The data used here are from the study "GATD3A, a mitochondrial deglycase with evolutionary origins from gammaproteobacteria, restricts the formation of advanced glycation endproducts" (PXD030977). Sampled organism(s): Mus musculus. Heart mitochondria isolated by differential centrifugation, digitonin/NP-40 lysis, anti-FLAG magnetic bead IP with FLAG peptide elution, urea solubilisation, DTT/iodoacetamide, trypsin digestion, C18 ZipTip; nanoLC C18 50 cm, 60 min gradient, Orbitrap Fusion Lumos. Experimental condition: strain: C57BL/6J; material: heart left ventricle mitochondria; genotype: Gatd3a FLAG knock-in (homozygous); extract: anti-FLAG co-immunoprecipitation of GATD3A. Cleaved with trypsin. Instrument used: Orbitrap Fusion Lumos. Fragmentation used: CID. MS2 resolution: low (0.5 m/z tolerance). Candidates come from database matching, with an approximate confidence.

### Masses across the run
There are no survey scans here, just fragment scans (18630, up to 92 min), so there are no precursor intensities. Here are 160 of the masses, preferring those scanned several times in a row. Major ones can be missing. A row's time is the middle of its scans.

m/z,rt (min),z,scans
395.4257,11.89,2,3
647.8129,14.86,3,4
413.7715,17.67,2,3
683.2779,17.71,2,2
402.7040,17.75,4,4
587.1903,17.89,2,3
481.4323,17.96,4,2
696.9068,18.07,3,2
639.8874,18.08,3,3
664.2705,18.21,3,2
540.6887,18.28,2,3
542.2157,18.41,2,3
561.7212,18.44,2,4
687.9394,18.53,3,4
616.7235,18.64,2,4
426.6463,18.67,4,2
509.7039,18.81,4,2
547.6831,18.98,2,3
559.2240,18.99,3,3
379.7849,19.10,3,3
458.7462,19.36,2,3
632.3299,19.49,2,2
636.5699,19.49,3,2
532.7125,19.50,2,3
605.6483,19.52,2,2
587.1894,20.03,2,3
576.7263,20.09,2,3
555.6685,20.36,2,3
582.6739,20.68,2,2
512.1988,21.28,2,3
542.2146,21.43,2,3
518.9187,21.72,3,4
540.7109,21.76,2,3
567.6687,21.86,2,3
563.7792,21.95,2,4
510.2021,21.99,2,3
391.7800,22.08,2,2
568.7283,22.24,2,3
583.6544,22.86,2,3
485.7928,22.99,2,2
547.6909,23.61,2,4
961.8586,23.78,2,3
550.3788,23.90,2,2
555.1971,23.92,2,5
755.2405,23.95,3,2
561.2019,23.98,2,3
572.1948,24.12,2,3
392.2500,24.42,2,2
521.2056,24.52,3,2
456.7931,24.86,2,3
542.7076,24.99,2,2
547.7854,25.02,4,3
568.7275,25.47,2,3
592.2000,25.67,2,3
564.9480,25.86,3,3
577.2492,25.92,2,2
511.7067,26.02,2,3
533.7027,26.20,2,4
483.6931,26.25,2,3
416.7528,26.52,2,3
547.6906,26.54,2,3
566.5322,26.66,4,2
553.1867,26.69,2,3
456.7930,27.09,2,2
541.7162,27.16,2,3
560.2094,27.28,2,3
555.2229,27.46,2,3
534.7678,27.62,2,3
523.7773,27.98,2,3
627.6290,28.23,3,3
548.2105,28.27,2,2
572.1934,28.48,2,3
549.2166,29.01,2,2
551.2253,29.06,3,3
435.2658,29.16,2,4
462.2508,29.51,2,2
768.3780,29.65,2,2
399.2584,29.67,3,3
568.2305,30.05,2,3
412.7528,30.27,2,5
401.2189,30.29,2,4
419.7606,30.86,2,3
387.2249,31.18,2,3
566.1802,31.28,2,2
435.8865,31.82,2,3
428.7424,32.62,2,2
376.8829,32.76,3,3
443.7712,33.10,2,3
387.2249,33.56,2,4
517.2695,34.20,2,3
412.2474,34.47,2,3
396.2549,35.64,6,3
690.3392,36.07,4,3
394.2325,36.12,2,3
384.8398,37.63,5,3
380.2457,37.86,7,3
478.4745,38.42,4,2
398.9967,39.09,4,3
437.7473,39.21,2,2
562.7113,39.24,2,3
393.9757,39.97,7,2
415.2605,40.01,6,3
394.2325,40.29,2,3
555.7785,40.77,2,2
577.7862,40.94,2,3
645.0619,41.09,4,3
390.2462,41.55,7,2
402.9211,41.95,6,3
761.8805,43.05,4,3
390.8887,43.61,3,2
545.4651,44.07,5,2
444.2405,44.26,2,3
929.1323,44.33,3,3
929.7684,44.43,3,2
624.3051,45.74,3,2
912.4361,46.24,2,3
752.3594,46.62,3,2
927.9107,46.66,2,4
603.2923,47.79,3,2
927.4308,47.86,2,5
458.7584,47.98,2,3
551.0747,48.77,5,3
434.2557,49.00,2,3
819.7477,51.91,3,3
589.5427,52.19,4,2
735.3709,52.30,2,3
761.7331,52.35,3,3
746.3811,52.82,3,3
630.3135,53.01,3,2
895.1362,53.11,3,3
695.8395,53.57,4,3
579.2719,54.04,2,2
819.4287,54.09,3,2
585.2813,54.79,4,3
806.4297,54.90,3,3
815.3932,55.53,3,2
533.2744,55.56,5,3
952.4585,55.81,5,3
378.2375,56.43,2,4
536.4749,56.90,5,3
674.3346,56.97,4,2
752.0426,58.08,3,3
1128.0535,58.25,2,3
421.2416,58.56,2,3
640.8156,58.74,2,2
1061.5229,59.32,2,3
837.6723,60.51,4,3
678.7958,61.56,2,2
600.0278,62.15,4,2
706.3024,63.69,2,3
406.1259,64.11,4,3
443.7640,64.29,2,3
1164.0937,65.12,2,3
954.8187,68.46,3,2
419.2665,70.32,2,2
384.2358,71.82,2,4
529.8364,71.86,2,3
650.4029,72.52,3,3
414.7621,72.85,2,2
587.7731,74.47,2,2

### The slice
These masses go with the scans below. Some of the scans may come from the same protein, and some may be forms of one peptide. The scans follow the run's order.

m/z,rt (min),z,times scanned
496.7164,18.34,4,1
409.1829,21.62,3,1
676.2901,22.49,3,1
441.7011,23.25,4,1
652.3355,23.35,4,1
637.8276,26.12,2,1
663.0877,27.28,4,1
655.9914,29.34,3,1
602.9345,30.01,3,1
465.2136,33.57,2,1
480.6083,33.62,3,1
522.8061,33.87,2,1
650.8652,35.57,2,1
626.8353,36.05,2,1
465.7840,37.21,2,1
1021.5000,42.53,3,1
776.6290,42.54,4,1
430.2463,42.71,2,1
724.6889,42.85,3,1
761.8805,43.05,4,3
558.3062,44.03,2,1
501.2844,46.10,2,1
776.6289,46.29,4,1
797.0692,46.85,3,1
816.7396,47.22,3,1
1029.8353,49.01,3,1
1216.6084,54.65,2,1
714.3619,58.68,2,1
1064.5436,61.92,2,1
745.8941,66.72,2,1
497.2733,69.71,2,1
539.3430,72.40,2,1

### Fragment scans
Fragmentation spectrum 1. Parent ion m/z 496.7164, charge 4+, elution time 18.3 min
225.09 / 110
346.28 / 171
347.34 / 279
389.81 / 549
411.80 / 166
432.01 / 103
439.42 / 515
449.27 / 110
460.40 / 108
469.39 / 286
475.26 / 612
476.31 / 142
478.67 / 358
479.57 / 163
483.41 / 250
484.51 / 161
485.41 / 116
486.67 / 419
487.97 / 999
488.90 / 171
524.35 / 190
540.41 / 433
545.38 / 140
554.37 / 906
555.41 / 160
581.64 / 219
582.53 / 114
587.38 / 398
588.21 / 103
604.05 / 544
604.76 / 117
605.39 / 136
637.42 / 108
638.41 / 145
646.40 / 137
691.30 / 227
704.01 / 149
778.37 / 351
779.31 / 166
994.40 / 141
Proposed peptides:
* SHSHEDEDGIVSSEYHR [99%]
Protein: Histidine rich calcium binding protein (Hrc, G5E8J6)
Ion assignments:
* 225.09 = b2
* 346.28 = y5^2
* 347.34 = b6^2
* 389.81 = y6^2
* 411.80 = b7^2
* 432.01 = b12^3
* 439.42 = y7^2
* 449.27 = b4
* 460.40 = b8-H2O^2
* 469.39 = b8^2
* 475.26 = y3
* 476.31 = y3+i
* 524.35 = y9^2
* 545.38 = b10-H2O^2
* 554.37 = b10^2
* 587.38 = y15^3
* 637.42 = y11-H2O^2
* 638.41 = b12-H2O^2
* 646.40 = y11^2
* 691.30 = y5
* 704.01 = y12^2
* 778.37 = y6
* 779.31 = y6+i
* 994.40 = b9

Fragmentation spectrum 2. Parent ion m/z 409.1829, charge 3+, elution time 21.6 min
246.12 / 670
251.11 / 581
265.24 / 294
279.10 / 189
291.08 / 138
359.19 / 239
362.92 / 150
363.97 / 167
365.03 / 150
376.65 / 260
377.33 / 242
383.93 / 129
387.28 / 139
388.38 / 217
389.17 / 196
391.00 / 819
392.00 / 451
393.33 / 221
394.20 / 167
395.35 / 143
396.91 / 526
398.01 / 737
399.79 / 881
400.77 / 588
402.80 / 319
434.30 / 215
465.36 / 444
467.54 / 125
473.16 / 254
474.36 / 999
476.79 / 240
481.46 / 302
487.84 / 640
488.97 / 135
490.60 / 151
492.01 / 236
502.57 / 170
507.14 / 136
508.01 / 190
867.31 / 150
Proposed peptides:
* NPM[+15.9949]DIFDMAR [95%]
Protein: Centrosome and spindle pole associated protein 1 (Cspp1, B2RX88)
Ion assignments:
* 246.12 = y2
* 376.65 = y6^2
* 377.33 = y3
* 434.30 = y7^2
* 474.36 = b4
* 490.60 = b8^2
* 508.01 = y8^2
* 867.31 = y7

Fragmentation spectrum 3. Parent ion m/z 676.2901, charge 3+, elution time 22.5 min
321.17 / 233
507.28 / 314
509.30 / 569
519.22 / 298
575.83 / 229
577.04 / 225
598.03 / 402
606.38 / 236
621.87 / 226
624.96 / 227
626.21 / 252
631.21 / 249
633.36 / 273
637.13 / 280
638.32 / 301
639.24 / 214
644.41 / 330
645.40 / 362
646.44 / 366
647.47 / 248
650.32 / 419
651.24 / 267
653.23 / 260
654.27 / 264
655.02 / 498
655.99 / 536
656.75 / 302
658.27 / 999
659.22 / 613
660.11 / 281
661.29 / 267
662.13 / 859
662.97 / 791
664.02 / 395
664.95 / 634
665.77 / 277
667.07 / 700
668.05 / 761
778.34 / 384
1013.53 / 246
Proposed peptides: unassigned

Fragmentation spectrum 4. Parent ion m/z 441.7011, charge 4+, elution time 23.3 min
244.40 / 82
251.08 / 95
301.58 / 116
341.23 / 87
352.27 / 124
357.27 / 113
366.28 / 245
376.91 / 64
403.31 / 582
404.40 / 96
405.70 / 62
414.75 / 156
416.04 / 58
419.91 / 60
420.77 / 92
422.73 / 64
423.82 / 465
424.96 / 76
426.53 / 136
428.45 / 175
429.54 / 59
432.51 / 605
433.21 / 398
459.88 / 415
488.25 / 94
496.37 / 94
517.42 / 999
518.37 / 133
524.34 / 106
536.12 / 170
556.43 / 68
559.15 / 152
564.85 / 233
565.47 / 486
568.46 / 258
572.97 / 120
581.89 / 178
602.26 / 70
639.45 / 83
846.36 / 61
Proposed peptides:
* ASRGDDEDISTEFGHK [99%]
Protein: Histidine rich calcium binding protein (Hrc, G5E8J6)
Ion assignments:
* 244.40 = b5^2
* 301.58 = b6^2
* 341.23 = y3
* 366.28 = b7^2
* 403.31 = y7^2
* 414.75 = b8-H2O^2
* 423.82 = b8^2
* 459.88 = y8^2
* 488.25 = y4
* 517.42 = y9^2
* 536.12 = y14^3
* 572.97 = y10-H2O^2
* 581.89 = y10^2
* 602.26 = b6
* 639.45 = y11^2
* 846.36 = b8

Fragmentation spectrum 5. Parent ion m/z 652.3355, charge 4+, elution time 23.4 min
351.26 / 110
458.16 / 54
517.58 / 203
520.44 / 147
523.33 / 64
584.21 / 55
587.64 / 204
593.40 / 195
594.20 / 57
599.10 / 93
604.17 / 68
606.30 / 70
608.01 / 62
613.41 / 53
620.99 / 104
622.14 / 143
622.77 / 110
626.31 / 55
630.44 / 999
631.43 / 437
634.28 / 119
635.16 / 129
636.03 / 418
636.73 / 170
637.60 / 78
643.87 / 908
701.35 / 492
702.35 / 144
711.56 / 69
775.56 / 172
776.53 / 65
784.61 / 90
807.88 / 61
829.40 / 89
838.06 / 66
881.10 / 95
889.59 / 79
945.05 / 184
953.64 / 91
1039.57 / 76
Proposed peptides:
* QGHREPVQGEIAHQPLQPTGPSSR [90%]
Protein: Histidine rich calcium binding protein (Hrc, G5E8J6)
Ion assignments:
* 351.26 = y7^2
* 520.44 = y10^2
* 593.40 = b16^3
* 604.17 = y6
* 636.03 = b17^3
* 701.35 = y7
* 702.35 = y7+i
* 711.56 = b13-H2O^2
* 775.56 = b14-H2O^2
* 784.61 = b14^2
* 807.88 = y22^3
* 829.40 = y8
* 838.06 = y16^2
* 889.59 = b16^2
* 953.64 = b17^2
* 1039.57 = y10

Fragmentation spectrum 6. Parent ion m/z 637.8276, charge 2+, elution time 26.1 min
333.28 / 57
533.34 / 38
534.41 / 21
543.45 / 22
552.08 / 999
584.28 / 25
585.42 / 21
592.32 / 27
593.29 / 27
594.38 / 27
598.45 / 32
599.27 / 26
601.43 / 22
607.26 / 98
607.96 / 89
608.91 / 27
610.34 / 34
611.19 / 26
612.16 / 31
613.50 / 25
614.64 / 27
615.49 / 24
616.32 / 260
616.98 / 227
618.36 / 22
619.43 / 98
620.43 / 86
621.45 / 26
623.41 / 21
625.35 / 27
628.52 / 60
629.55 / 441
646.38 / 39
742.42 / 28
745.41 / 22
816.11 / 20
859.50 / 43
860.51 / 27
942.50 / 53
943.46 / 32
Proposed peptides:
* [+43.0058]-ESRNVLAESAR [85%]
* another sequence or form [15%]
Protein: Glutamine amidotransferase-like class 1 domain-containing protein 3, mitochondrial (Gatd3, Q9D172)
Ion assignments:
* 333.28 = y3
* 533.34 = y5
* 552.08 = y10^2
* 646.38 = y6
* 742.42 = b6
* 745.41 = y7
* 859.50 = y8
* 860.51 = y8+i
* 942.50 = b8
* 943.46 = b8+i

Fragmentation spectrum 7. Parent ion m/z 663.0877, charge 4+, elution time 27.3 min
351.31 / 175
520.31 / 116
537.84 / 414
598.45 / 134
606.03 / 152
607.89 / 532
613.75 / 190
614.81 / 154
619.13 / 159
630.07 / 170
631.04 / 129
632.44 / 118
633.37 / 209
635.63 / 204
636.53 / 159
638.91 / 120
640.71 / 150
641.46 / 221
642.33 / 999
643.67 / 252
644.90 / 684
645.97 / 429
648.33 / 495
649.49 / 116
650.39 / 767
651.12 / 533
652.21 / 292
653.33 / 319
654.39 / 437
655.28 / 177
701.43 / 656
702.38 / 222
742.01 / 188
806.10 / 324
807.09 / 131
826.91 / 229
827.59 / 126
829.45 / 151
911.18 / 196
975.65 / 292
Proposed peptides:
* [+43.0058]-QGHREPVQGEIAHQPLQPTGPSSR [35%]
* another sequence or form [65%]
Protein: Histidine rich calcium binding protein (Hrc, G5E8J6), if the peptide is right
Ion assignments:
* 351.31 = y7^2
* 520.31 = y10^2
* 537.84 = b14^3
* 607.89 = b16^3
* 633.37 = b5-H2O
* 650.39 = b17^3
* 653.33 = y12^2
* 701.43 = y7
* 702.38 = y7+i
* 742.01 = b13^2
* 806.10 = b14^2
* 829.45 = y8
* 911.18 = b16^2

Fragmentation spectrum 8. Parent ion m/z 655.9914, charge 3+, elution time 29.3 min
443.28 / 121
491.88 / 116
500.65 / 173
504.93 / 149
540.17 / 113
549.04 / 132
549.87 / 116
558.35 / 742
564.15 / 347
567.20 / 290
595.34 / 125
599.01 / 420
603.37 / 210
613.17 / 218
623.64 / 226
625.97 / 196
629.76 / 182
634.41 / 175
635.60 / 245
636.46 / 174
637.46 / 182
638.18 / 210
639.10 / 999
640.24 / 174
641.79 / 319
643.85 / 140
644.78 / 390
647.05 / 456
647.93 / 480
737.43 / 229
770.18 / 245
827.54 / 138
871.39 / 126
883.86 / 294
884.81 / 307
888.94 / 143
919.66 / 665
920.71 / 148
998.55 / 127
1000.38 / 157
Proposed peptides:
* KALDSTTVAAHESEIYCK [90%]
Protein: Cysteine and glycine-rich protein 3 (Csrp3, P50462)
Ion assignments:
* 504.93 = y8^2
* 540.17 = y9^2
* 770.18 = y14^2
* 827.54 = y15^2
* 871.39 = y7
* 883.86 = y16^2
* 919.66 = y17^2

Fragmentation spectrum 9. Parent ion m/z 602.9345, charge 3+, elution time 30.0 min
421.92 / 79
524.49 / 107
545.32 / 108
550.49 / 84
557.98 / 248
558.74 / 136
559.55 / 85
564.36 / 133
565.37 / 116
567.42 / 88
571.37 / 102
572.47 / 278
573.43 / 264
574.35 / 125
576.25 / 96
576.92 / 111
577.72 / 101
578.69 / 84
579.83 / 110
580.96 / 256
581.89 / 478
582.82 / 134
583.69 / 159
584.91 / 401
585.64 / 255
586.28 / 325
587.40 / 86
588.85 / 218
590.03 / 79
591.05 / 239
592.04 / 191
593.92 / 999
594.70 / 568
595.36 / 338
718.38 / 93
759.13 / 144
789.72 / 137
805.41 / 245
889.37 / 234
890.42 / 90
Proposed peptides:
* [+43.0058]-ASRGDDEDISTEFGHK [30%]
* another sequence or form [70%]
Protein: Histidine rich calcium binding protein (Hrc, G5E8J6), if the peptide is right
Ion assignments:
* 545.32 = b10^2
* 581.89 = y10^2
* 718.38 = y6
* 805.41 = y7
* 889.37 = b8
* 890.42 = b8+i

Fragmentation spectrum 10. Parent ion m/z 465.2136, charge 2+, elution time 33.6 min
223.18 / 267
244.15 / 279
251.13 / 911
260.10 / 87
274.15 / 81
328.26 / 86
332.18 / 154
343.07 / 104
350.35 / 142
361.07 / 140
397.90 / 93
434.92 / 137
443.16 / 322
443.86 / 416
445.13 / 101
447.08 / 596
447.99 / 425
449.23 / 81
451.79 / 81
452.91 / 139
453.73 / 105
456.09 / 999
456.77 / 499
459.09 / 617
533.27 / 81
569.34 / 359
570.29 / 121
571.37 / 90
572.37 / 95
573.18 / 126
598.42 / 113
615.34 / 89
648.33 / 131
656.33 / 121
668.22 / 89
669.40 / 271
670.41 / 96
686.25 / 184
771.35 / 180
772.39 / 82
Proposed peptides:
* [+43.0058]-DDSPDLPK [70%]
* another sequence or form [30%]
Protein: Albumin (ALB, P02769, Bos taurus), a common contaminant, if the peptide is right
Ion assignments:
* 244.15 = y2
* 274.15 = b2
* 343.07 = b3-H2O
* 361.07 = b3
* 456.09 = precursor-H2O^2
* 569.34 = y5
* 570.29 = y5+i
* 573.18 = b5
* 656.33 = y6
* 668.22 = b6-H2O
* 686.25 = b6
* 771.35 = y7
* 772.39 = y7+i

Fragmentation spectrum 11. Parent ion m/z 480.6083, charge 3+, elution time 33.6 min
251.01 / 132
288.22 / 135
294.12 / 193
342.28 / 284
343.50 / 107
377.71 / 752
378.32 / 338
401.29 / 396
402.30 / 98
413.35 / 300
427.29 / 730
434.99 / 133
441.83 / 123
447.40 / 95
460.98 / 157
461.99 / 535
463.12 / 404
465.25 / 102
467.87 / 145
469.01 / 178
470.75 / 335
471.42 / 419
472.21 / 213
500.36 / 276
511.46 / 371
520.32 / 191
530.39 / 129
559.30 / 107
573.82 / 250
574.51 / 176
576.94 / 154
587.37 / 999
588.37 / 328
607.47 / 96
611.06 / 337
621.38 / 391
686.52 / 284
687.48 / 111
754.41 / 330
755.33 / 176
Proposed peptides:
* RHPEYAVSVLLR [99%]
Protein: Albumin (ALB, P02769, Bos taurus), a common contaminant
Ion assignments:
* 288.22 = y2
* 294.12 = b2
* 342.28 = b5^2
* 377.71 = b6^2
* 401.29 = y3
* 402.30 = y3+i
* 427.29 = b7^2
* 460.98 = y8^2
* 470.75 = b8^2
* 500.36 = y4
* 520.32 = b4 or b9^2
* 573.82 = y10^2
* 576.94 = b10^2
* 587.37 = y5
* 588.37 = y5+i
* 686.52 = y6
* 687.48 = y6+i
* 754.41 = b6
* 755.33 = b6+i

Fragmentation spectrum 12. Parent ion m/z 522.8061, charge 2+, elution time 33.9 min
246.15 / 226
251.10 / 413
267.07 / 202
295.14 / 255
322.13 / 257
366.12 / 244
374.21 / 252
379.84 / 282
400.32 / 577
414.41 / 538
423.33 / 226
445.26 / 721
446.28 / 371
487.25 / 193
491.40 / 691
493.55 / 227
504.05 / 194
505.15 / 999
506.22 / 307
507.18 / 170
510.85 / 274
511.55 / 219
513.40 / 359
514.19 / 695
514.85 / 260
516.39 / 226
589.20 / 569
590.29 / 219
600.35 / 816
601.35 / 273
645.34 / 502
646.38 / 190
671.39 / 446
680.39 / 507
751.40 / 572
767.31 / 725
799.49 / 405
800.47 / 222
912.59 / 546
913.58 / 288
Proposed peptides:
* GKITSLAQLN [99%]
Protein: Glutamine amidotransferase-like class 1 domain-containing protein 3, mitochondrial (Gatd3, Q9D172)
Ion assignments:
* 246.15 = y2
* 374.21 = y3
* 400.32 = b4
* 445.26 = y4
* 487.25 = b5
* 514.19 = precursor-H2O^2
* 600.35 = b6
* 601.35 = b6+i
* 645.34 = y6
* 646.38 = y6+i
* 671.39 = b7
* 799.49 = b8
* 800.47 = b8+i
* 912.59 = b9
* 913.58 = b9+i

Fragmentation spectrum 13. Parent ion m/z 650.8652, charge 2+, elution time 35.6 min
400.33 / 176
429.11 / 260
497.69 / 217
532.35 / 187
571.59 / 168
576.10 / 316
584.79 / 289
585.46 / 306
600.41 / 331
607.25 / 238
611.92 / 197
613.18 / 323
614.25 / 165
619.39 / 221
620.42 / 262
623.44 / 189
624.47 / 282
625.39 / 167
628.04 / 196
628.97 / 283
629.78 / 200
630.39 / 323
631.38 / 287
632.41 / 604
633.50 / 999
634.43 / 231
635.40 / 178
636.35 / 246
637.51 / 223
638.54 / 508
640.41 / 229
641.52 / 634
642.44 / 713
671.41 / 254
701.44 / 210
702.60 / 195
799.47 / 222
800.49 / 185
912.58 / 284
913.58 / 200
Against scan 12, this peptide measures about 256.12 Da heavier. Recurring here: scan 12's b4, b6, b7, b8 and b9. Moved by the same mass: that scan's y3 to 630.39 (y6 here), y4 to 701.44 (y7 here).
Proposed peptides:
* GKITSLAQLNAAN [99%]
Protein: Glutamine amidotransferase-like class 1 domain-containing protein 3, mitochondrial (Gatd3, Q9D172)
Ion assignments:
* 400.33 = b4
* 600.41 = b6
* 630.39 = y6
* 671.41 = b7
* 701.44 = y7
* 799.47 = b8
* 912.58 = b9
* 913.58 = b9+i

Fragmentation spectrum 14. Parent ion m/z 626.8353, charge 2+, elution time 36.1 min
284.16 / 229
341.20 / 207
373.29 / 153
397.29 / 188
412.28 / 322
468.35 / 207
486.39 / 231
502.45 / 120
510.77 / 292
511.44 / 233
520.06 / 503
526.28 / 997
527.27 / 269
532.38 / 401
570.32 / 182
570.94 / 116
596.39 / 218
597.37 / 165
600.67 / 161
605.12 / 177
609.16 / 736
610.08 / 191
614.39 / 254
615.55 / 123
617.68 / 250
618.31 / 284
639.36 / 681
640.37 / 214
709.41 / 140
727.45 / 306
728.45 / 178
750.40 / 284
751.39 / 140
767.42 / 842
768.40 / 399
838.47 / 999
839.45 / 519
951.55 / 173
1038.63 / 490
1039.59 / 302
Proposed peptides:
* ITSLAQLNAANH [99%]
Protein: Glutamine amidotransferase-like class 1 domain-containing protein 3, mitochondrial (Gatd3, Q9D172)
Ion assignments:
* 284.16 = b3-H2O
* 341.20 = y3
* 397.29 = b4-H2O
* 412.28 = y4
* 468.35 = b5-H2O
* 486.39 = b5
* 520.06 = y10^2
* 526.28 = y5
* 527.27 = y5+i
* 570.32 = y11^2
* 596.39 = b6-H2O
* 614.39 = b6
* 615.55 = b6+i
* 617.68 = precursor-H2O^2
* 639.36 = y6
* 640.37 = y6+i
* 709.41 = b7-H2O
* 727.45 = b7
* 728.45 = b7+i
* 750.40 = y7-NH3
* 751.39 = y7-NH3+i
* 767.42 = y7
* 768.40 = y7+i
* 838.47 = y8
* 839.45 = y8+i
* 951.55 = y9
* 1038.63 = y10
* 1039.59 = y10+i

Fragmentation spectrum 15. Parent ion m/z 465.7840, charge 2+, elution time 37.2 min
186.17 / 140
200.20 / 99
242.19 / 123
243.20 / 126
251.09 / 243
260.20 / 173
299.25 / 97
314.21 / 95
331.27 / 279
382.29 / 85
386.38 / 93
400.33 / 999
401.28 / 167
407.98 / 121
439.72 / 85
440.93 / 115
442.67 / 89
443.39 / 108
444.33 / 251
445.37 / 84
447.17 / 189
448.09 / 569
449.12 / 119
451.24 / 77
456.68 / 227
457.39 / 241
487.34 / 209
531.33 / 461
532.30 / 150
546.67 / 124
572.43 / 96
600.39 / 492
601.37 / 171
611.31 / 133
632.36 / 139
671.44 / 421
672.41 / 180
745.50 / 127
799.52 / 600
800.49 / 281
Compared with scan 12, the neutral mass is about 114.04 Da lighter. Shared peaks include scan 12's b4, b5, b6, b7 and b8. Shifted by that mass: that scan's y3 to 260.20 (y2 here), y4 to 331.27 (y3 here), y6 to 531.33 (y5 here).
Proposed peptides:
* GKITSLAQL [99%]
Protein: Glutamine amidotransferase-like class 1 domain-containing protein 3, mitochondrial (Gatd3, Q9D172)
Ion assignments:
* 186.17 = b2
* 242.19 = y2-H2O
* 243.20 = y2-NH3
* 260.20 = y2
* 299.25 = b3
* 314.21 = y3-NH3
* 331.27 = y3
* 382.29 = b4-H2O
* 400.33 = b4
* 401.28 = b4+i
* 444.33 = y4
* 445.37 = y4+i
* 456.68 = precursor-H2O^2
* 487.34 = b5
* 531.33 = y5
* 532.30 = y5+i
* 572.43 = a6
* 600.39 = b6
* 601.37 = b6+i
* 632.36 = y6
* 671.44 = b7
* 672.41 = b7+i
* 745.50 = y7
* 799.52 = b8
* 800.49 = b8+i

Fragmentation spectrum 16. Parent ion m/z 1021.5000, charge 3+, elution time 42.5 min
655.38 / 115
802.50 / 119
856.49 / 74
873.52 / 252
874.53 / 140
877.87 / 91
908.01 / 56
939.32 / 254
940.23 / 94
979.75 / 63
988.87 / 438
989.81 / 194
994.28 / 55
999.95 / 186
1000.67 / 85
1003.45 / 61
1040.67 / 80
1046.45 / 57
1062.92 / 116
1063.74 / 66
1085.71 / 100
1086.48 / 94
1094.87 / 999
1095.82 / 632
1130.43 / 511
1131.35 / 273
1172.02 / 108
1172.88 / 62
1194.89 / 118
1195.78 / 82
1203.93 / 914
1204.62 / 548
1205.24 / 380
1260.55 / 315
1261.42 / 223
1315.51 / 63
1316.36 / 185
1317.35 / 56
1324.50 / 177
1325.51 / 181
Proposed peptides:
* GGAEVQIFAPDVPQ[+0.9840]M[+15.9949]HVIDHTKGEPSER with an M+1 precursor [85%]
* GGAEVQIFAPDVPQM[+15.9949]HVIDHTKGEPSER with an M+2 precursor [5%]
Either deamidation, or the instrument picked a heavier isotope.
Protein: Glutamine amidotransferase-like class 1 domain-containing protein 3, mitochondrial (Gatd3, Q9D172)
Ion assignments (first sequence):
* 655.38 = b7
* 802.50 = y7 or b8
* 856.49 = b9-NH3
* 873.52 = b9
* 874.53 = b9+i
* 988.87 = y17^2
* 1040.67 = y9
* 1046.45 = y18^2
* 1085.71 = b11
* 1094.87 = y19^2
* 1130.43 = y20^2 or b21^2
* 1194.89 = b22^2
* 1203.93 = y21^2
* 1260.55 = y22^2

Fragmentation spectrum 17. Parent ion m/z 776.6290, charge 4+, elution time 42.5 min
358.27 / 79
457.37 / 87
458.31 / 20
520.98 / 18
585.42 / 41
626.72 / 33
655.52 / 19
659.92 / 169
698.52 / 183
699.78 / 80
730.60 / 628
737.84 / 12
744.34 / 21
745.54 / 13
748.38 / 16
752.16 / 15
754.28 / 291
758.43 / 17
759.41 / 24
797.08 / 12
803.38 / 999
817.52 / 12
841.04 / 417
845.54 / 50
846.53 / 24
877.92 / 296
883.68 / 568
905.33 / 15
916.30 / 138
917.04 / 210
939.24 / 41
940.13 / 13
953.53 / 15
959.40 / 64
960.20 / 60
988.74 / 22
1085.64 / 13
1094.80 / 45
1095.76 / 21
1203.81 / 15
Proposed peptides:
* [+43.0058]-GGAEVQIFAPDVPQM[+15.9949]HVIDHTKGEPSER [40%]
* another sequence or form [60%]
Protein: Glutamine amidotransferase-like class 1 domain-containing protein 3, mitochondrial (Gatd3, Q9D172), if the peptide is right
Ion assignments:
* 358.27 = b4
* 457.37 = b5
* 458.31 = b5+i
* 585.42 = b6
* 626.72 = y16^3
* 698.52 = b7
* 845.54 = b8
* 846.53 = b8+i
* 916.30 = y24^3
* 939.24 = y16^2
* 959.40 = y25^3
* 988.74 = y17^2
* 1094.80 = y19^2

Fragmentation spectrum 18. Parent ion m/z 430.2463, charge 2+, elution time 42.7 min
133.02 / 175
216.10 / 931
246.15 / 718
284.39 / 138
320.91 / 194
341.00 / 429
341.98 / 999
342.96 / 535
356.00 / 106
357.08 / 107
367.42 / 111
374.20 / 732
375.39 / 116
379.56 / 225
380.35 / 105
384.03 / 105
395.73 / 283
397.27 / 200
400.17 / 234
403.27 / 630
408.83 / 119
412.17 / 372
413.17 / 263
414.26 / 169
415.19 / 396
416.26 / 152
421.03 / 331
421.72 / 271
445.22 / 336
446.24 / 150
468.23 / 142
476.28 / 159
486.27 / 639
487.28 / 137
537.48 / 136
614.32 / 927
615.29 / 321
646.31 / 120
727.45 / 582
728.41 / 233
Relative to scan 12, this peptide measures about 185.12 Da lighter. Recurring here: scan 12's y2, y3 and y4. Moved by the same mass: that scan's b6 to 415.19 (b4 here), b7 to 486.27 (b5 here), b8 to 614.32 (b6 here), b9 to 727.45 (b7 here).
Proposed peptides:
* ITSLAQLN [98%]
Protein: Glutamine amidotransferase-like class 1 domain-containing protein 3, mitochondrial (Gatd3, Q9D172)
Ion assignments:
* 133.02 = y1
* 246.15 = y2
* 374.20 = y3
* 375.39 = y3+i
* 397.27 = b4-H2O
* 415.19 = b4
* 416.26 = b4+i
* 421.03 = precursor-H2O^2
* 445.22 = y4
* 468.23 = b5-H2O
* 486.27 = b5
* 487.28 = b5+i
* 614.32 = b6
* 615.29 = b6+i
* 727.45 = b7

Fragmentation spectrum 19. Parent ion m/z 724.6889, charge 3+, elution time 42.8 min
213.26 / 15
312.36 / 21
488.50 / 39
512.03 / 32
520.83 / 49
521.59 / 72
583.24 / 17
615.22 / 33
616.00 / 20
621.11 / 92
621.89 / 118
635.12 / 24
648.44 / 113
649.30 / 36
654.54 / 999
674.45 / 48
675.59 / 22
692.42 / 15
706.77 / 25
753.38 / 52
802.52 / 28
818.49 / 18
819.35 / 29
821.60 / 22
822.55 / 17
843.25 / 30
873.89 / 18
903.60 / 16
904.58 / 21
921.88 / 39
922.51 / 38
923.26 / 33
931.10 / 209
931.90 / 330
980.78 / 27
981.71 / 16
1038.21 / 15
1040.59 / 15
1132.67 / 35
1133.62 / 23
Proposed peptides:
* PDVPQMHVIDHTKGEPSER [99%]
Protein: Glutamine amidotransferase-like class 1 domain-containing protein 3, mitochondrial (Gatd3, Q9D172)
Ion assignments:
* 213.26 = b2
* 312.36 = b3
* 488.50 = y4
* 512.03 = y9-H2O^2
* 520.83 = y9^2
* 621.11 = y16^3
* 635.12 = y11^2
* 648.44 = y17-H2O^3 or y17-NH3^3
* 674.45 = y6
* 675.59 = y6+i
* 802.52 = y7
* 843.25 = b15^2
* 903.60 = y8
* 904.58 = b8
* 931.10 = y16^2
* 980.78 = y17^2
* 1040.59 = y9
* 1132.67 = b10
* 1133.62 = b10+i

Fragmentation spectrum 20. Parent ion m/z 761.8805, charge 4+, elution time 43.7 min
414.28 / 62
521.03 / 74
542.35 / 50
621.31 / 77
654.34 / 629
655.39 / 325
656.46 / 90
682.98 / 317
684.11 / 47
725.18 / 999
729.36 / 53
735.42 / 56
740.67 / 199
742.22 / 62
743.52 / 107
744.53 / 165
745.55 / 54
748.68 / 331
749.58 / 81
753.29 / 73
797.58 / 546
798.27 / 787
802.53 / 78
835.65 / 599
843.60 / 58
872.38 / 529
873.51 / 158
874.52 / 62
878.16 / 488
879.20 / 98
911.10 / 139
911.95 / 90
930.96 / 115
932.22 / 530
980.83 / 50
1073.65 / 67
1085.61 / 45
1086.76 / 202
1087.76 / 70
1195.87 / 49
Compared with scan 19, the neutral mass is about 872.45 Da heavier. Shared peaks include that scan's y9^2, y16^2, y16^3 and y17^2. Moved by the same mass: that scan's b2 to 1085.61 (b11 here).
Proposed peptides:
* GGAEVQIFAPDVPQMHVIDHTKGEPSER [90%]
Protein: Glutamine amidotransferase-like class 1 domain-containing protein 3, mitochondrial (Gatd3, Q9D172)
Ion assignments:
* 414.28 = b5
* 521.03 = y9^2
* 542.35 = b6
* 621.31 = y16^3
* 654.34 = y17^3
* 725.18 = y19^3
* 748.68 = y20^3 or b21^3
* 797.58 = y21^3
* 878.16 = y23^3
* 911.10 = y24^3
* 930.96 = y16^2
* 980.83 = y17^2
* 1085.61 = b11
* 1086.76 = y19^2
* 1195.87 = y21^2

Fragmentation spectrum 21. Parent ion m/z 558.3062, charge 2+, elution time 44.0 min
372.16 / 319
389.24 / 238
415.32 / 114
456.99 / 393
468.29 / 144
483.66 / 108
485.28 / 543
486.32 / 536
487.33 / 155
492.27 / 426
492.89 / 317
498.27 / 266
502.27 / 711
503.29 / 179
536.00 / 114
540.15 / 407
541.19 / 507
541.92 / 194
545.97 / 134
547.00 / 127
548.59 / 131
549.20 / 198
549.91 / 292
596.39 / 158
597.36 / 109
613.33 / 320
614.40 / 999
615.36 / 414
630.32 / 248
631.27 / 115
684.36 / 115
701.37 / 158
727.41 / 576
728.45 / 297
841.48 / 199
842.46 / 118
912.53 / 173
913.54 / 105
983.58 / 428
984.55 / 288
Against scan 14, this peptide measures about 137.06 Da lighter. The peaks in common include scan 14's b6 and b7. Moved by the same mass: scan 14's y5 to 389.24 (y4 here), y6 to 502.27 (y5 here), y7 to 630.32 (y6 here), y8 to 701.37 (y7 here).
Proposed peptides:
* ITSLAQLNAAN [99%]
Protein: Glutamine amidotransferase-like class 1 domain-containing protein 3, mitochondrial (Gatd3, Q9D172)
Ion assignments:
* 389.24 = y4
* 415.32 = b4
* 468.29 = b5-H2O
* 502.27 = y5
* 503.29 = y5+i
* 549.20 = precursor-H2O^2
* 596.39 = b6-H2O
* 614.40 = b6
* 615.36 = b6+i
* 630.32 = y6
* 631.27 = y6+i
* 684.36 = y7-NH3
* 701.37 = y7
* 727.41 = b7
* 728.45 = b7+i
* 841.48 = b8
* 842.46 = b8+i
* 912.53 = b9
* 913.54 = b9+i
* 983.58 = b10

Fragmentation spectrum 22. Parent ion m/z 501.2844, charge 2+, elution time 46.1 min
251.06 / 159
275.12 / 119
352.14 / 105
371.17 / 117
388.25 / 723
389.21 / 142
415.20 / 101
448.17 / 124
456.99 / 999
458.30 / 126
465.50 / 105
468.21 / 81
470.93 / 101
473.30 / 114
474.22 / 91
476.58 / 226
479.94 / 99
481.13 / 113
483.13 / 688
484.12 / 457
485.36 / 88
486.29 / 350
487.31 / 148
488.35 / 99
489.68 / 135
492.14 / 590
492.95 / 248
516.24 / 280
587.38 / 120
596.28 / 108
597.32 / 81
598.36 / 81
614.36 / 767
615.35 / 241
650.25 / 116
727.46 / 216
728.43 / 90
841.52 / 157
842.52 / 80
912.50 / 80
Against scan 21, the neutral mass is about 114.04 Da lighter. The peaks in common include that scan's b4, b6, b7, b8 and b9. Moved by the same mass: scan 21's y4 to 275.12 (y3 here), y5 to 388.25 (y4 here), y6 to 516.24 (y5 here), y7 to 587.38 (y6 here).
Proposed peptides:
* ITSLAQLNAA [99%]
Protein: Glutamine amidotransferase-like class 1 domain-containing protein 3, mitochondrial (Gatd3, Q9D172)
Ion assignments:
* 275.12 = y3
* 371.17 = y4-NH3
* 388.25 = y4
* 389.21 = y4+i
* 415.20 = b4
* 458.30 = a5
* 468.21 = b5-H2O
* 486.29 = b5
* 487.31 = b5+i
* 492.14 = precursor-H2O^2
* 516.24 = y5
* 587.38 = y6
* 596.28 = b6-H2O
* 614.36 = b6
* 615.35 = b6+i
* 727.46 = b7
* 728.43 = b7+i
* 841.52 = b8
* 842.52 = b8+i
* 912.50 = b9

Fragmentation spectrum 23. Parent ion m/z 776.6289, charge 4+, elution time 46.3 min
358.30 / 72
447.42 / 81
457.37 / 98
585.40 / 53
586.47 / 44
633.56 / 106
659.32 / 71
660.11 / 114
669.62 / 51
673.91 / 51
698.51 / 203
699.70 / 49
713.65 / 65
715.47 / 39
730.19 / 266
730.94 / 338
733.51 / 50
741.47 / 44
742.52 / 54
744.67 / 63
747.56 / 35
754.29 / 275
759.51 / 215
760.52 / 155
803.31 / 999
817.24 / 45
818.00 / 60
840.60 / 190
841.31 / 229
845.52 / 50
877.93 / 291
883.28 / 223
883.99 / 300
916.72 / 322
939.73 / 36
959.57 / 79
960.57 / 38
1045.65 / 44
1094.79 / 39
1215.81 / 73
Proposed peptides:
* [+43.0058]-GGAEVQIFAPDVPQM[+15.9949]HVIDHTKGEPSER [35%]
* another sequence or form [65%]
Protein: Glutamine amidotransferase-like class 1 domain-containing protein 3, mitochondrial (Gatd3, Q9D172), if the peptide is right
Ion assignments:
* 358.30 = b4
* 457.37 = b5
* 585.40 = b6
* 698.51 = b7
* 699.70 = b7+i
* 730.19 = y19^3
* 840.60 = y22^3
* 845.52 = b8
* 883.28 = y23^3
* 916.72 = b9
* 959.57 = y25^3
* 1094.79 = y19^2
* 1215.81 = b22^2

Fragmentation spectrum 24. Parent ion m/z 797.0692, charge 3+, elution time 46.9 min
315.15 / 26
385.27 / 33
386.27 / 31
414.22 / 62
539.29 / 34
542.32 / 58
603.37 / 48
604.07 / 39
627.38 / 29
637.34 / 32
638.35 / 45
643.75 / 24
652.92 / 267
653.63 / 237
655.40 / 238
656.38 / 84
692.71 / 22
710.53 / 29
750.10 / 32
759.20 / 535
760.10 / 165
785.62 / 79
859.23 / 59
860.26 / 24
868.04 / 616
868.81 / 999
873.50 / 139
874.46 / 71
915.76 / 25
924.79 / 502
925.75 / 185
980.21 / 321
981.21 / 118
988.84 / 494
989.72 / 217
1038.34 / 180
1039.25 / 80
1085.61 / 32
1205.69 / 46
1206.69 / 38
Compared with scan 20, this peptide measures about 655.31 Da lighter. Recurring here: that scan's b5, b6 and b11. Moved by the same mass, divided by the ion's charge: that scan's y16^2 to 603.37 (y10^2 here), y17^2 to 652.92 (y11^2 here), y21^2 to 868.04 (y15^2 here).
Proposed peptides:
* GGAEVQIFAPDVPQMHVIDHTK [90%]
Protein: Glutamine amidotransferase-like class 1 domain-containing protein 3, mitochondrial (Gatd3, Q9D172)
Ion assignments:
* 315.15 = b4
* 385.27 = y3
* 414.22 = b5
* 542.32 = b6
* 603.37 = y10^2
* 627.38 = a7
* 637.34 = b7-H2O
* 638.35 = b7-NH3
* 652.92 = y11^2
* 655.40 = b7
* 656.38 = b7+i
* 710.53 = y12^2
* 750.10 = y13-H2O^2
* 759.20 = y13^2 or y20^3
* 868.04 = y15^2
* 873.50 = b9
* 874.46 = b9+i
* 924.79 = y16^2
* 988.84 = y17^2
* 1038.34 = y18^2
* 1085.61 = b11
* 1205.69 = y10
* 1206.69 = y10+i

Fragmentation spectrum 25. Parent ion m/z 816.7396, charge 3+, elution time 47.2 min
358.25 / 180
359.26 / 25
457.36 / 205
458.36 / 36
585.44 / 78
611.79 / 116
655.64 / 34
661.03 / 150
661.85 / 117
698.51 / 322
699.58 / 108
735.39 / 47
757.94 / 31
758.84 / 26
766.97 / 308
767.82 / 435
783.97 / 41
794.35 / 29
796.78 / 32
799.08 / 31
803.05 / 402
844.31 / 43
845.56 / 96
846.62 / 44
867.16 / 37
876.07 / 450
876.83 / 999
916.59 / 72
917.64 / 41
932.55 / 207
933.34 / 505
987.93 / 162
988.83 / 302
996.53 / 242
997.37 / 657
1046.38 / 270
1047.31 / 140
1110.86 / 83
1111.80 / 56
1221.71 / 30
Proposed peptides:
* [+43.0058]-GGAEVQIFAPDVPQM[+15.9949]HVIDHTK [35%]
* another sequence or form [65%]
Protein: Glutamine amidotransferase-like class 1 domain-containing protein 3, mitochondrial (Gatd3, Q9D172), if the peptide is right
Ion assignments:
* 358.25 = b4
* 359.26 = b4+i
* 457.36 = b5
* 458.36 = b5+i
* 585.44 = b6
* 611.79 = y10^2
* 661.03 = y11^2
* 698.51 = b7
* 699.58 = b7+i
* 766.97 = y13^2
* 845.56 = b8
* 846.62 = b8+i
* 867.16 = y15-H2O^2
* 876.07 = y15^2
* 916.59 = b9
* 917.64 = b9+i
* 932.55 = y16^2
* 987.93 = y17-H2O^2 or y17-NH3^2
* 996.53 = y8 or y17^2
* 1046.38 = y18^2
* 1110.86 = y19^2
* 1221.71 = y10

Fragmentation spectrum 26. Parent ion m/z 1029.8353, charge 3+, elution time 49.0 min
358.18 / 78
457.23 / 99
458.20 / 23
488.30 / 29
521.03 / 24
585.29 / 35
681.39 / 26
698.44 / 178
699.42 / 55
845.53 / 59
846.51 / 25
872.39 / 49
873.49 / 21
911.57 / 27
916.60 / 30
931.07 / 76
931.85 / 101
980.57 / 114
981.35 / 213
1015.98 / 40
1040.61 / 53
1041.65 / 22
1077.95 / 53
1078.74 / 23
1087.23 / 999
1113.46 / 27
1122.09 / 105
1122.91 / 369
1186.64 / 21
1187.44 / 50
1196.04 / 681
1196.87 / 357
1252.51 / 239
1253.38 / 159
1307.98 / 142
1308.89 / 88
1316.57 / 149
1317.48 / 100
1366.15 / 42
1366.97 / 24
Proposed peptides:
* [+43.0058]-GGAEVQIFAPDVPQMHVIDHTKGEPSER [35%]
* another sequence or form [65%]
Protein: Glutamine amidotransferase-like class 1 domain-containing protein 3, mitochondrial (Gatd3, Q9D172), if the peptide is right
Ion assignments:
* 358.18 = b4
* 457.23 = b5
* 458.20 = b5+i
* 488.30 = y4
* 521.03 = y9^2
* 585.29 = b6
* 681.39 = b7-NH3
* 698.44 = b7
* 699.42 = b7+i
* 845.53 = b8
* 846.51 = b8+i
* 916.60 = b9
* 931.07 = y16^2
* 980.57 = y17^2
* 1040.61 = y9
* 1041.65 = y9+i
* 1122.09 = y20^2
* 1186.64 = y21-H2O^2
* 1196.04 = y21^2
* 1252.51 = y22^2
* 1316.57 = y23^2

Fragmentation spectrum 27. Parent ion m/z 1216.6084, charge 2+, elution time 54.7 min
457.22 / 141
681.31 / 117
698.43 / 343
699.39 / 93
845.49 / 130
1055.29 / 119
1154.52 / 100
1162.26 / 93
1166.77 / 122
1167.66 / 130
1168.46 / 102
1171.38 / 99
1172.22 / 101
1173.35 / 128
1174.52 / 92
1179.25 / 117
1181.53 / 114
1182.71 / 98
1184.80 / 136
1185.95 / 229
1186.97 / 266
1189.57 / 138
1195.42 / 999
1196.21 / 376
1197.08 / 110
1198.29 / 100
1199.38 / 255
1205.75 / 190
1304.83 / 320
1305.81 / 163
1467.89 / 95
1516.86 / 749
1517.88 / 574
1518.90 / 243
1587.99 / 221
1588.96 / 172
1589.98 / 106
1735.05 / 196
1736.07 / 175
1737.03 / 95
Proposed peptides:
* [+43.0058]-GGAEVQIFAPDVPQMHVIDHTK [35%]
* another sequence or form [65%]
Protein: Glutamine amidotransferase-like class 1 domain-containing protein 3, mitochondrial (Gatd3, Q9D172), if the peptide is right
Ion assignments:
* 457.22 = b5
* 681.31 = b7-NH3
* 698.43 = b7
* 699.39 = b7+i
* 845.49 = b8
* 1166.77 = y21^2
* 1205.75 = y10
* 1304.83 = y11
* 1305.81 = y11+i
* 1516.86 = y13
* 1517.88 = y13+i
* 1587.99 = y14
* 1588.96 = y14+i
* 1735.05 = y15
* 1736.07 = y15+i

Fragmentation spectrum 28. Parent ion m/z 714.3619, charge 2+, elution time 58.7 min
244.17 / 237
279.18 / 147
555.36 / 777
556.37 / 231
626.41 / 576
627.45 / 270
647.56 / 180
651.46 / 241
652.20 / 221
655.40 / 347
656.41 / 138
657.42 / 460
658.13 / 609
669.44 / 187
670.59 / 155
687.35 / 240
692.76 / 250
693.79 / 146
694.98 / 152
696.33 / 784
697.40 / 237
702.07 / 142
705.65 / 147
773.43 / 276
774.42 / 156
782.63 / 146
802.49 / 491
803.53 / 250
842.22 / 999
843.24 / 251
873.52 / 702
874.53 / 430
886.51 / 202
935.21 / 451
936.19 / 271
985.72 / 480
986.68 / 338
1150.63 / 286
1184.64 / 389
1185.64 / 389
Against scan 24, this peptide measures about 961.48 Da lighter. Shared peaks include scan 24's b7 and b9. Shifted by that mass: scan 24's y10 to 244.17 (y2 here).
Proposed peptides:
* GGAEVQIFAPDVPQ [85%]
* another sequence or form [15%]
Protein: Glutamine amidotransferase-like class 1 domain-containing protein 3, mitochondrial (Gatd3, Q9D172)
Ion assignments:
* 244.17 = y2
* 555.36 = y5
* 556.37 = y5+i
* 626.41 = y6
* 627.45 = y6+i
* 655.40 = b7
* 656.41 = b7+i
* 705.65 = precursor-H2O^2
* 773.43 = y7
* 774.42 = y7+i
* 802.49 = b8
* 803.53 = b8+i
* 873.52 = b9
* 874.53 = b9+i
* 886.51 = y8
* 1184.64 = b12

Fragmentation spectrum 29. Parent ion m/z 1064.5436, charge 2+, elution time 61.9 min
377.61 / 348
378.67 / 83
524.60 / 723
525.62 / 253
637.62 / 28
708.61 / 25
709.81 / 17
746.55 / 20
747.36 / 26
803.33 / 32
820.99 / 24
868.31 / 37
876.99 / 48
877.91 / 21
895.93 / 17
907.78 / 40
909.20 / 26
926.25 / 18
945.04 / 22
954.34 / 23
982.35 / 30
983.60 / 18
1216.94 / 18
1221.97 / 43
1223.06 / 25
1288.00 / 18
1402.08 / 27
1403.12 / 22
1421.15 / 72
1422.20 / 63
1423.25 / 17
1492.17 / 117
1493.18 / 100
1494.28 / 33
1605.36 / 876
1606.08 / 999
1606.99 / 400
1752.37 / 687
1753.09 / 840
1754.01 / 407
Proposed peptides:
* ITSLAQLNAANHDAAIFPGGF [80%]
* another sequence or form [20%]
Protein: Glutamine amidotransferase-like class 1 domain-containing protein 3, mitochondrial (Gatd3, Q9D172), if the peptide is right
Ion assignments:
* 377.61 = y4
* 378.67 = y4+i
* 524.60 = y5
* 525.62 = y5+i
* 637.62 = y6
* 708.61 = y7
* 803.33 = b16^2
* 895.93 = b9-NH3
* 982.35 = b20^2
* 1288.00 = y13
* 1402.08 = y14
* 1421.15 = b14
* 1422.20 = b14+i
* 1492.17 = b15
* 1493.18 = b15+i
* 1752.37 = b17

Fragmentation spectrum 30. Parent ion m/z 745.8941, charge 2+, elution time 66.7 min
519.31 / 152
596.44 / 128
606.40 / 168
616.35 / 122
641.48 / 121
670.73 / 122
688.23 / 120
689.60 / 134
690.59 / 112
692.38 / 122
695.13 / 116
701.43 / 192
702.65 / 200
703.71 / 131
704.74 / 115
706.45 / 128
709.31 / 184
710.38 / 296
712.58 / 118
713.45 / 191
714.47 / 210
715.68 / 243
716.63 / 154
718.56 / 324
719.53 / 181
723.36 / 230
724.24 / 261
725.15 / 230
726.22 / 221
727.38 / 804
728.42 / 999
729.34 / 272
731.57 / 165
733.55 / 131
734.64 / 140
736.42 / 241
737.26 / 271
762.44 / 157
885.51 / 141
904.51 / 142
Proposed peptides:
* [+43.0058]-SDGSLLLGVSSLSGR [40%]
* another sequence or form [60%]
Protein: Methylosome protein WDR77 (Wdr77, Q99J09), if the peptide is right
Ion assignments:
* 519.31 = y5
* 606.40 = y6
* 616.35 = b6
* 762.44 = y8
* 885.51 = b9

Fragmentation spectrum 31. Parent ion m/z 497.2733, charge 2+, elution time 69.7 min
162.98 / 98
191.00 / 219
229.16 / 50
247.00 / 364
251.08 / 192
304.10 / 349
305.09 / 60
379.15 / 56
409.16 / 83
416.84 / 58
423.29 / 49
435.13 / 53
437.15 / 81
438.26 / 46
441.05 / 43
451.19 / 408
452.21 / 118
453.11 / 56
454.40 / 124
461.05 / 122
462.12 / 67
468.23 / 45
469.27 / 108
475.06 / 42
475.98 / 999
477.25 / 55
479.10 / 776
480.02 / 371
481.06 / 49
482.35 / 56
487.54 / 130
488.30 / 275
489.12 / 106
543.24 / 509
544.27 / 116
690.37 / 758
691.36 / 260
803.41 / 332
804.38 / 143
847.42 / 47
Proposed peptides:
* [+43.0058]-FLFPEGIK [85%]
* another sequence or form [15%]
Protein: Mitochondrial 10-formyltetrahydrofolate dehydrogenase (Aldh1l2, Q8K009) (or a close relative)
Ion assignments:
* 162.98 = a1
* 191.00 = b1
* 304.10 = b2
* 423.29 = a3
* 451.19 = b3
* 452.21 = b3+i
* 488.30 = precursor-H2O^2
* 543.24 = y5
* 544.27 = y5+i
* 690.37 = y6
* 691.36 = y6+i
* 803.41 = y7
* 804.38 = y7+i
* 847.42 = b7

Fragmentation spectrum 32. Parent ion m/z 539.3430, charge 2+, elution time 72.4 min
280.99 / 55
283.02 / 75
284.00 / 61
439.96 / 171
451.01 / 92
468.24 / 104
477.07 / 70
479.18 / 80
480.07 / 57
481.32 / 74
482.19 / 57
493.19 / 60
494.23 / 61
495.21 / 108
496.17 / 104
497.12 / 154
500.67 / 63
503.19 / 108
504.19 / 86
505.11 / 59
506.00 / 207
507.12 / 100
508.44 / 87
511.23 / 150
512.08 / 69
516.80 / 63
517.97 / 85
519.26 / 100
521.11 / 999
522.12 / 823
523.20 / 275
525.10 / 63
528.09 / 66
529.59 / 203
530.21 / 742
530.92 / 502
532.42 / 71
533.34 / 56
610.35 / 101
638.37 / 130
Proposed peptides: no peptide assigned

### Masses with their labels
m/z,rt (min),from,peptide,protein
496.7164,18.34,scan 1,SHSHEDEDGIVSSEYHR,Hrc
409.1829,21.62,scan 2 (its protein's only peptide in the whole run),NPM[+15.9949]DIFDMAR,Cspp1 (rests on one peptide)
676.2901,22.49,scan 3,no label,-
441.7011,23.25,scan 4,ASRGDDEDISTEFGHK,Hrc
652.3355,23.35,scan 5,QGHREPVQGEIAHQPLQPTGPSSR,Hrc
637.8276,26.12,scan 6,[+43.0058]-ESRNVLAESAR,Gatd3
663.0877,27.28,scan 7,[+43.0058]-QGHREPVQGEIAHQPLQPTGPSSR (only a guess),"Hrc, if the peptide is right"
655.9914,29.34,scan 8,KALDSTTVAAHESEIYCK,Csrp3
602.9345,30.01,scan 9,[+43.0058]-ASRGDDEDISTEFGHK (only a guess),"Hrc, if the peptide is right"
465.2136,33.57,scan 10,[+43.0058]-DDSPDLPK (uncertain),"ALB of Bos taurus, a contaminant, if the peptide is right"
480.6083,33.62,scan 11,RHPEYAVSVLLR,"ALB of Bos taurus, a contaminant"
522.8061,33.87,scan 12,GKITSLAQLN,Gatd3
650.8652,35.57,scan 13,GKITSLAQLNAAN,Gatd3
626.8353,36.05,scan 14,ITSLAQLNAANH,Gatd3
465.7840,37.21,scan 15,GKITSLAQL,Gatd3
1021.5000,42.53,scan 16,GGAEVQIFAPDVPQ[+0.9840]M[+15.9949]HVIDHTKGEPSER with an M+1 precursor,Gatd3
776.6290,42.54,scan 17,[+43.0058]-GGAEVQIFAPDVPQM[+15.9949]HVIDHTKGEPSER (only a guess),"Gatd3, if the peptide is right"
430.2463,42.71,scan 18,ITSLAQLN,Gatd3
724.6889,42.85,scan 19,PDVPQMHVIDHTKGEPSER,Gatd3
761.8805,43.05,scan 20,GGAEVQIFAPDVPQMHVIDHTKGEPSER,Gatd3
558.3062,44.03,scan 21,ITSLAQLNAAN,Gatd3
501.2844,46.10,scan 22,ITSLAQLNAA,Gatd3
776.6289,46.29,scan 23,[+43.0058]-GGAEVQIFAPDVPQM[+15.9949]HVIDHTKGEPSER (only a guess),"Gatd3, if the peptide is right"
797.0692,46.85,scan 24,GGAEVQIFAPDVPQMHVIDHTK,Gatd3
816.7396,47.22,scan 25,[+43.0058]-GGAEVQIFAPDVPQM[+15.9949]HVIDHTK (only a guess),"Gatd3, if the peptide is right"
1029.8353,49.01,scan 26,[+43.0058]-GGAEVQIFAPDVPQMHVIDHTKGEPSER (only a guess),"Gatd3, if the peptide is right"
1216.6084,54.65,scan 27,[+43.0058]-GGAEVQIFAPDVPQMHVIDHTK (only a guess),"Gatd3, if the peptide is right"
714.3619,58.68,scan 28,GGAEVQIFAPDVPQ,Gatd3
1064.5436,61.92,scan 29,ITSLAQLNAANHDAAIFPGGF (uncertain),"Gatd3, if the peptide is right"
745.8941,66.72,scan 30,[+43.0058]-SDGSLLLGVSSLSGR (only a guess),"Wdr77, if the peptide is right"
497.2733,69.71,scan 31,[+43.0058]-FLFPEGIK,Aldh1l2 (or a close relative)
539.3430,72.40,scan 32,no label,-

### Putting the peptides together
- Scans 1, 4 and 5: 3 peptides of Histidine rich calcium binding protein (Hrc, G5E8J6). These scans cover residues 139-155, 465-480 and 495-518 of its 738 residues. Scans 7 and 9 may belong here too.
- Scans 6, 12, 13, 14, 15, 16, 18, 19, 20, 21, 22, 24 and 28: 12 peptides of Glutamine amidotransferase-like class 1 domain-containing protein 3, mitochondrial (Gatd3, Q9D172). These scans cover residues 71-109 and 113-126 of its 266 residues. Scans 17, 23, 25, 26, 27 and 29 may belong here too.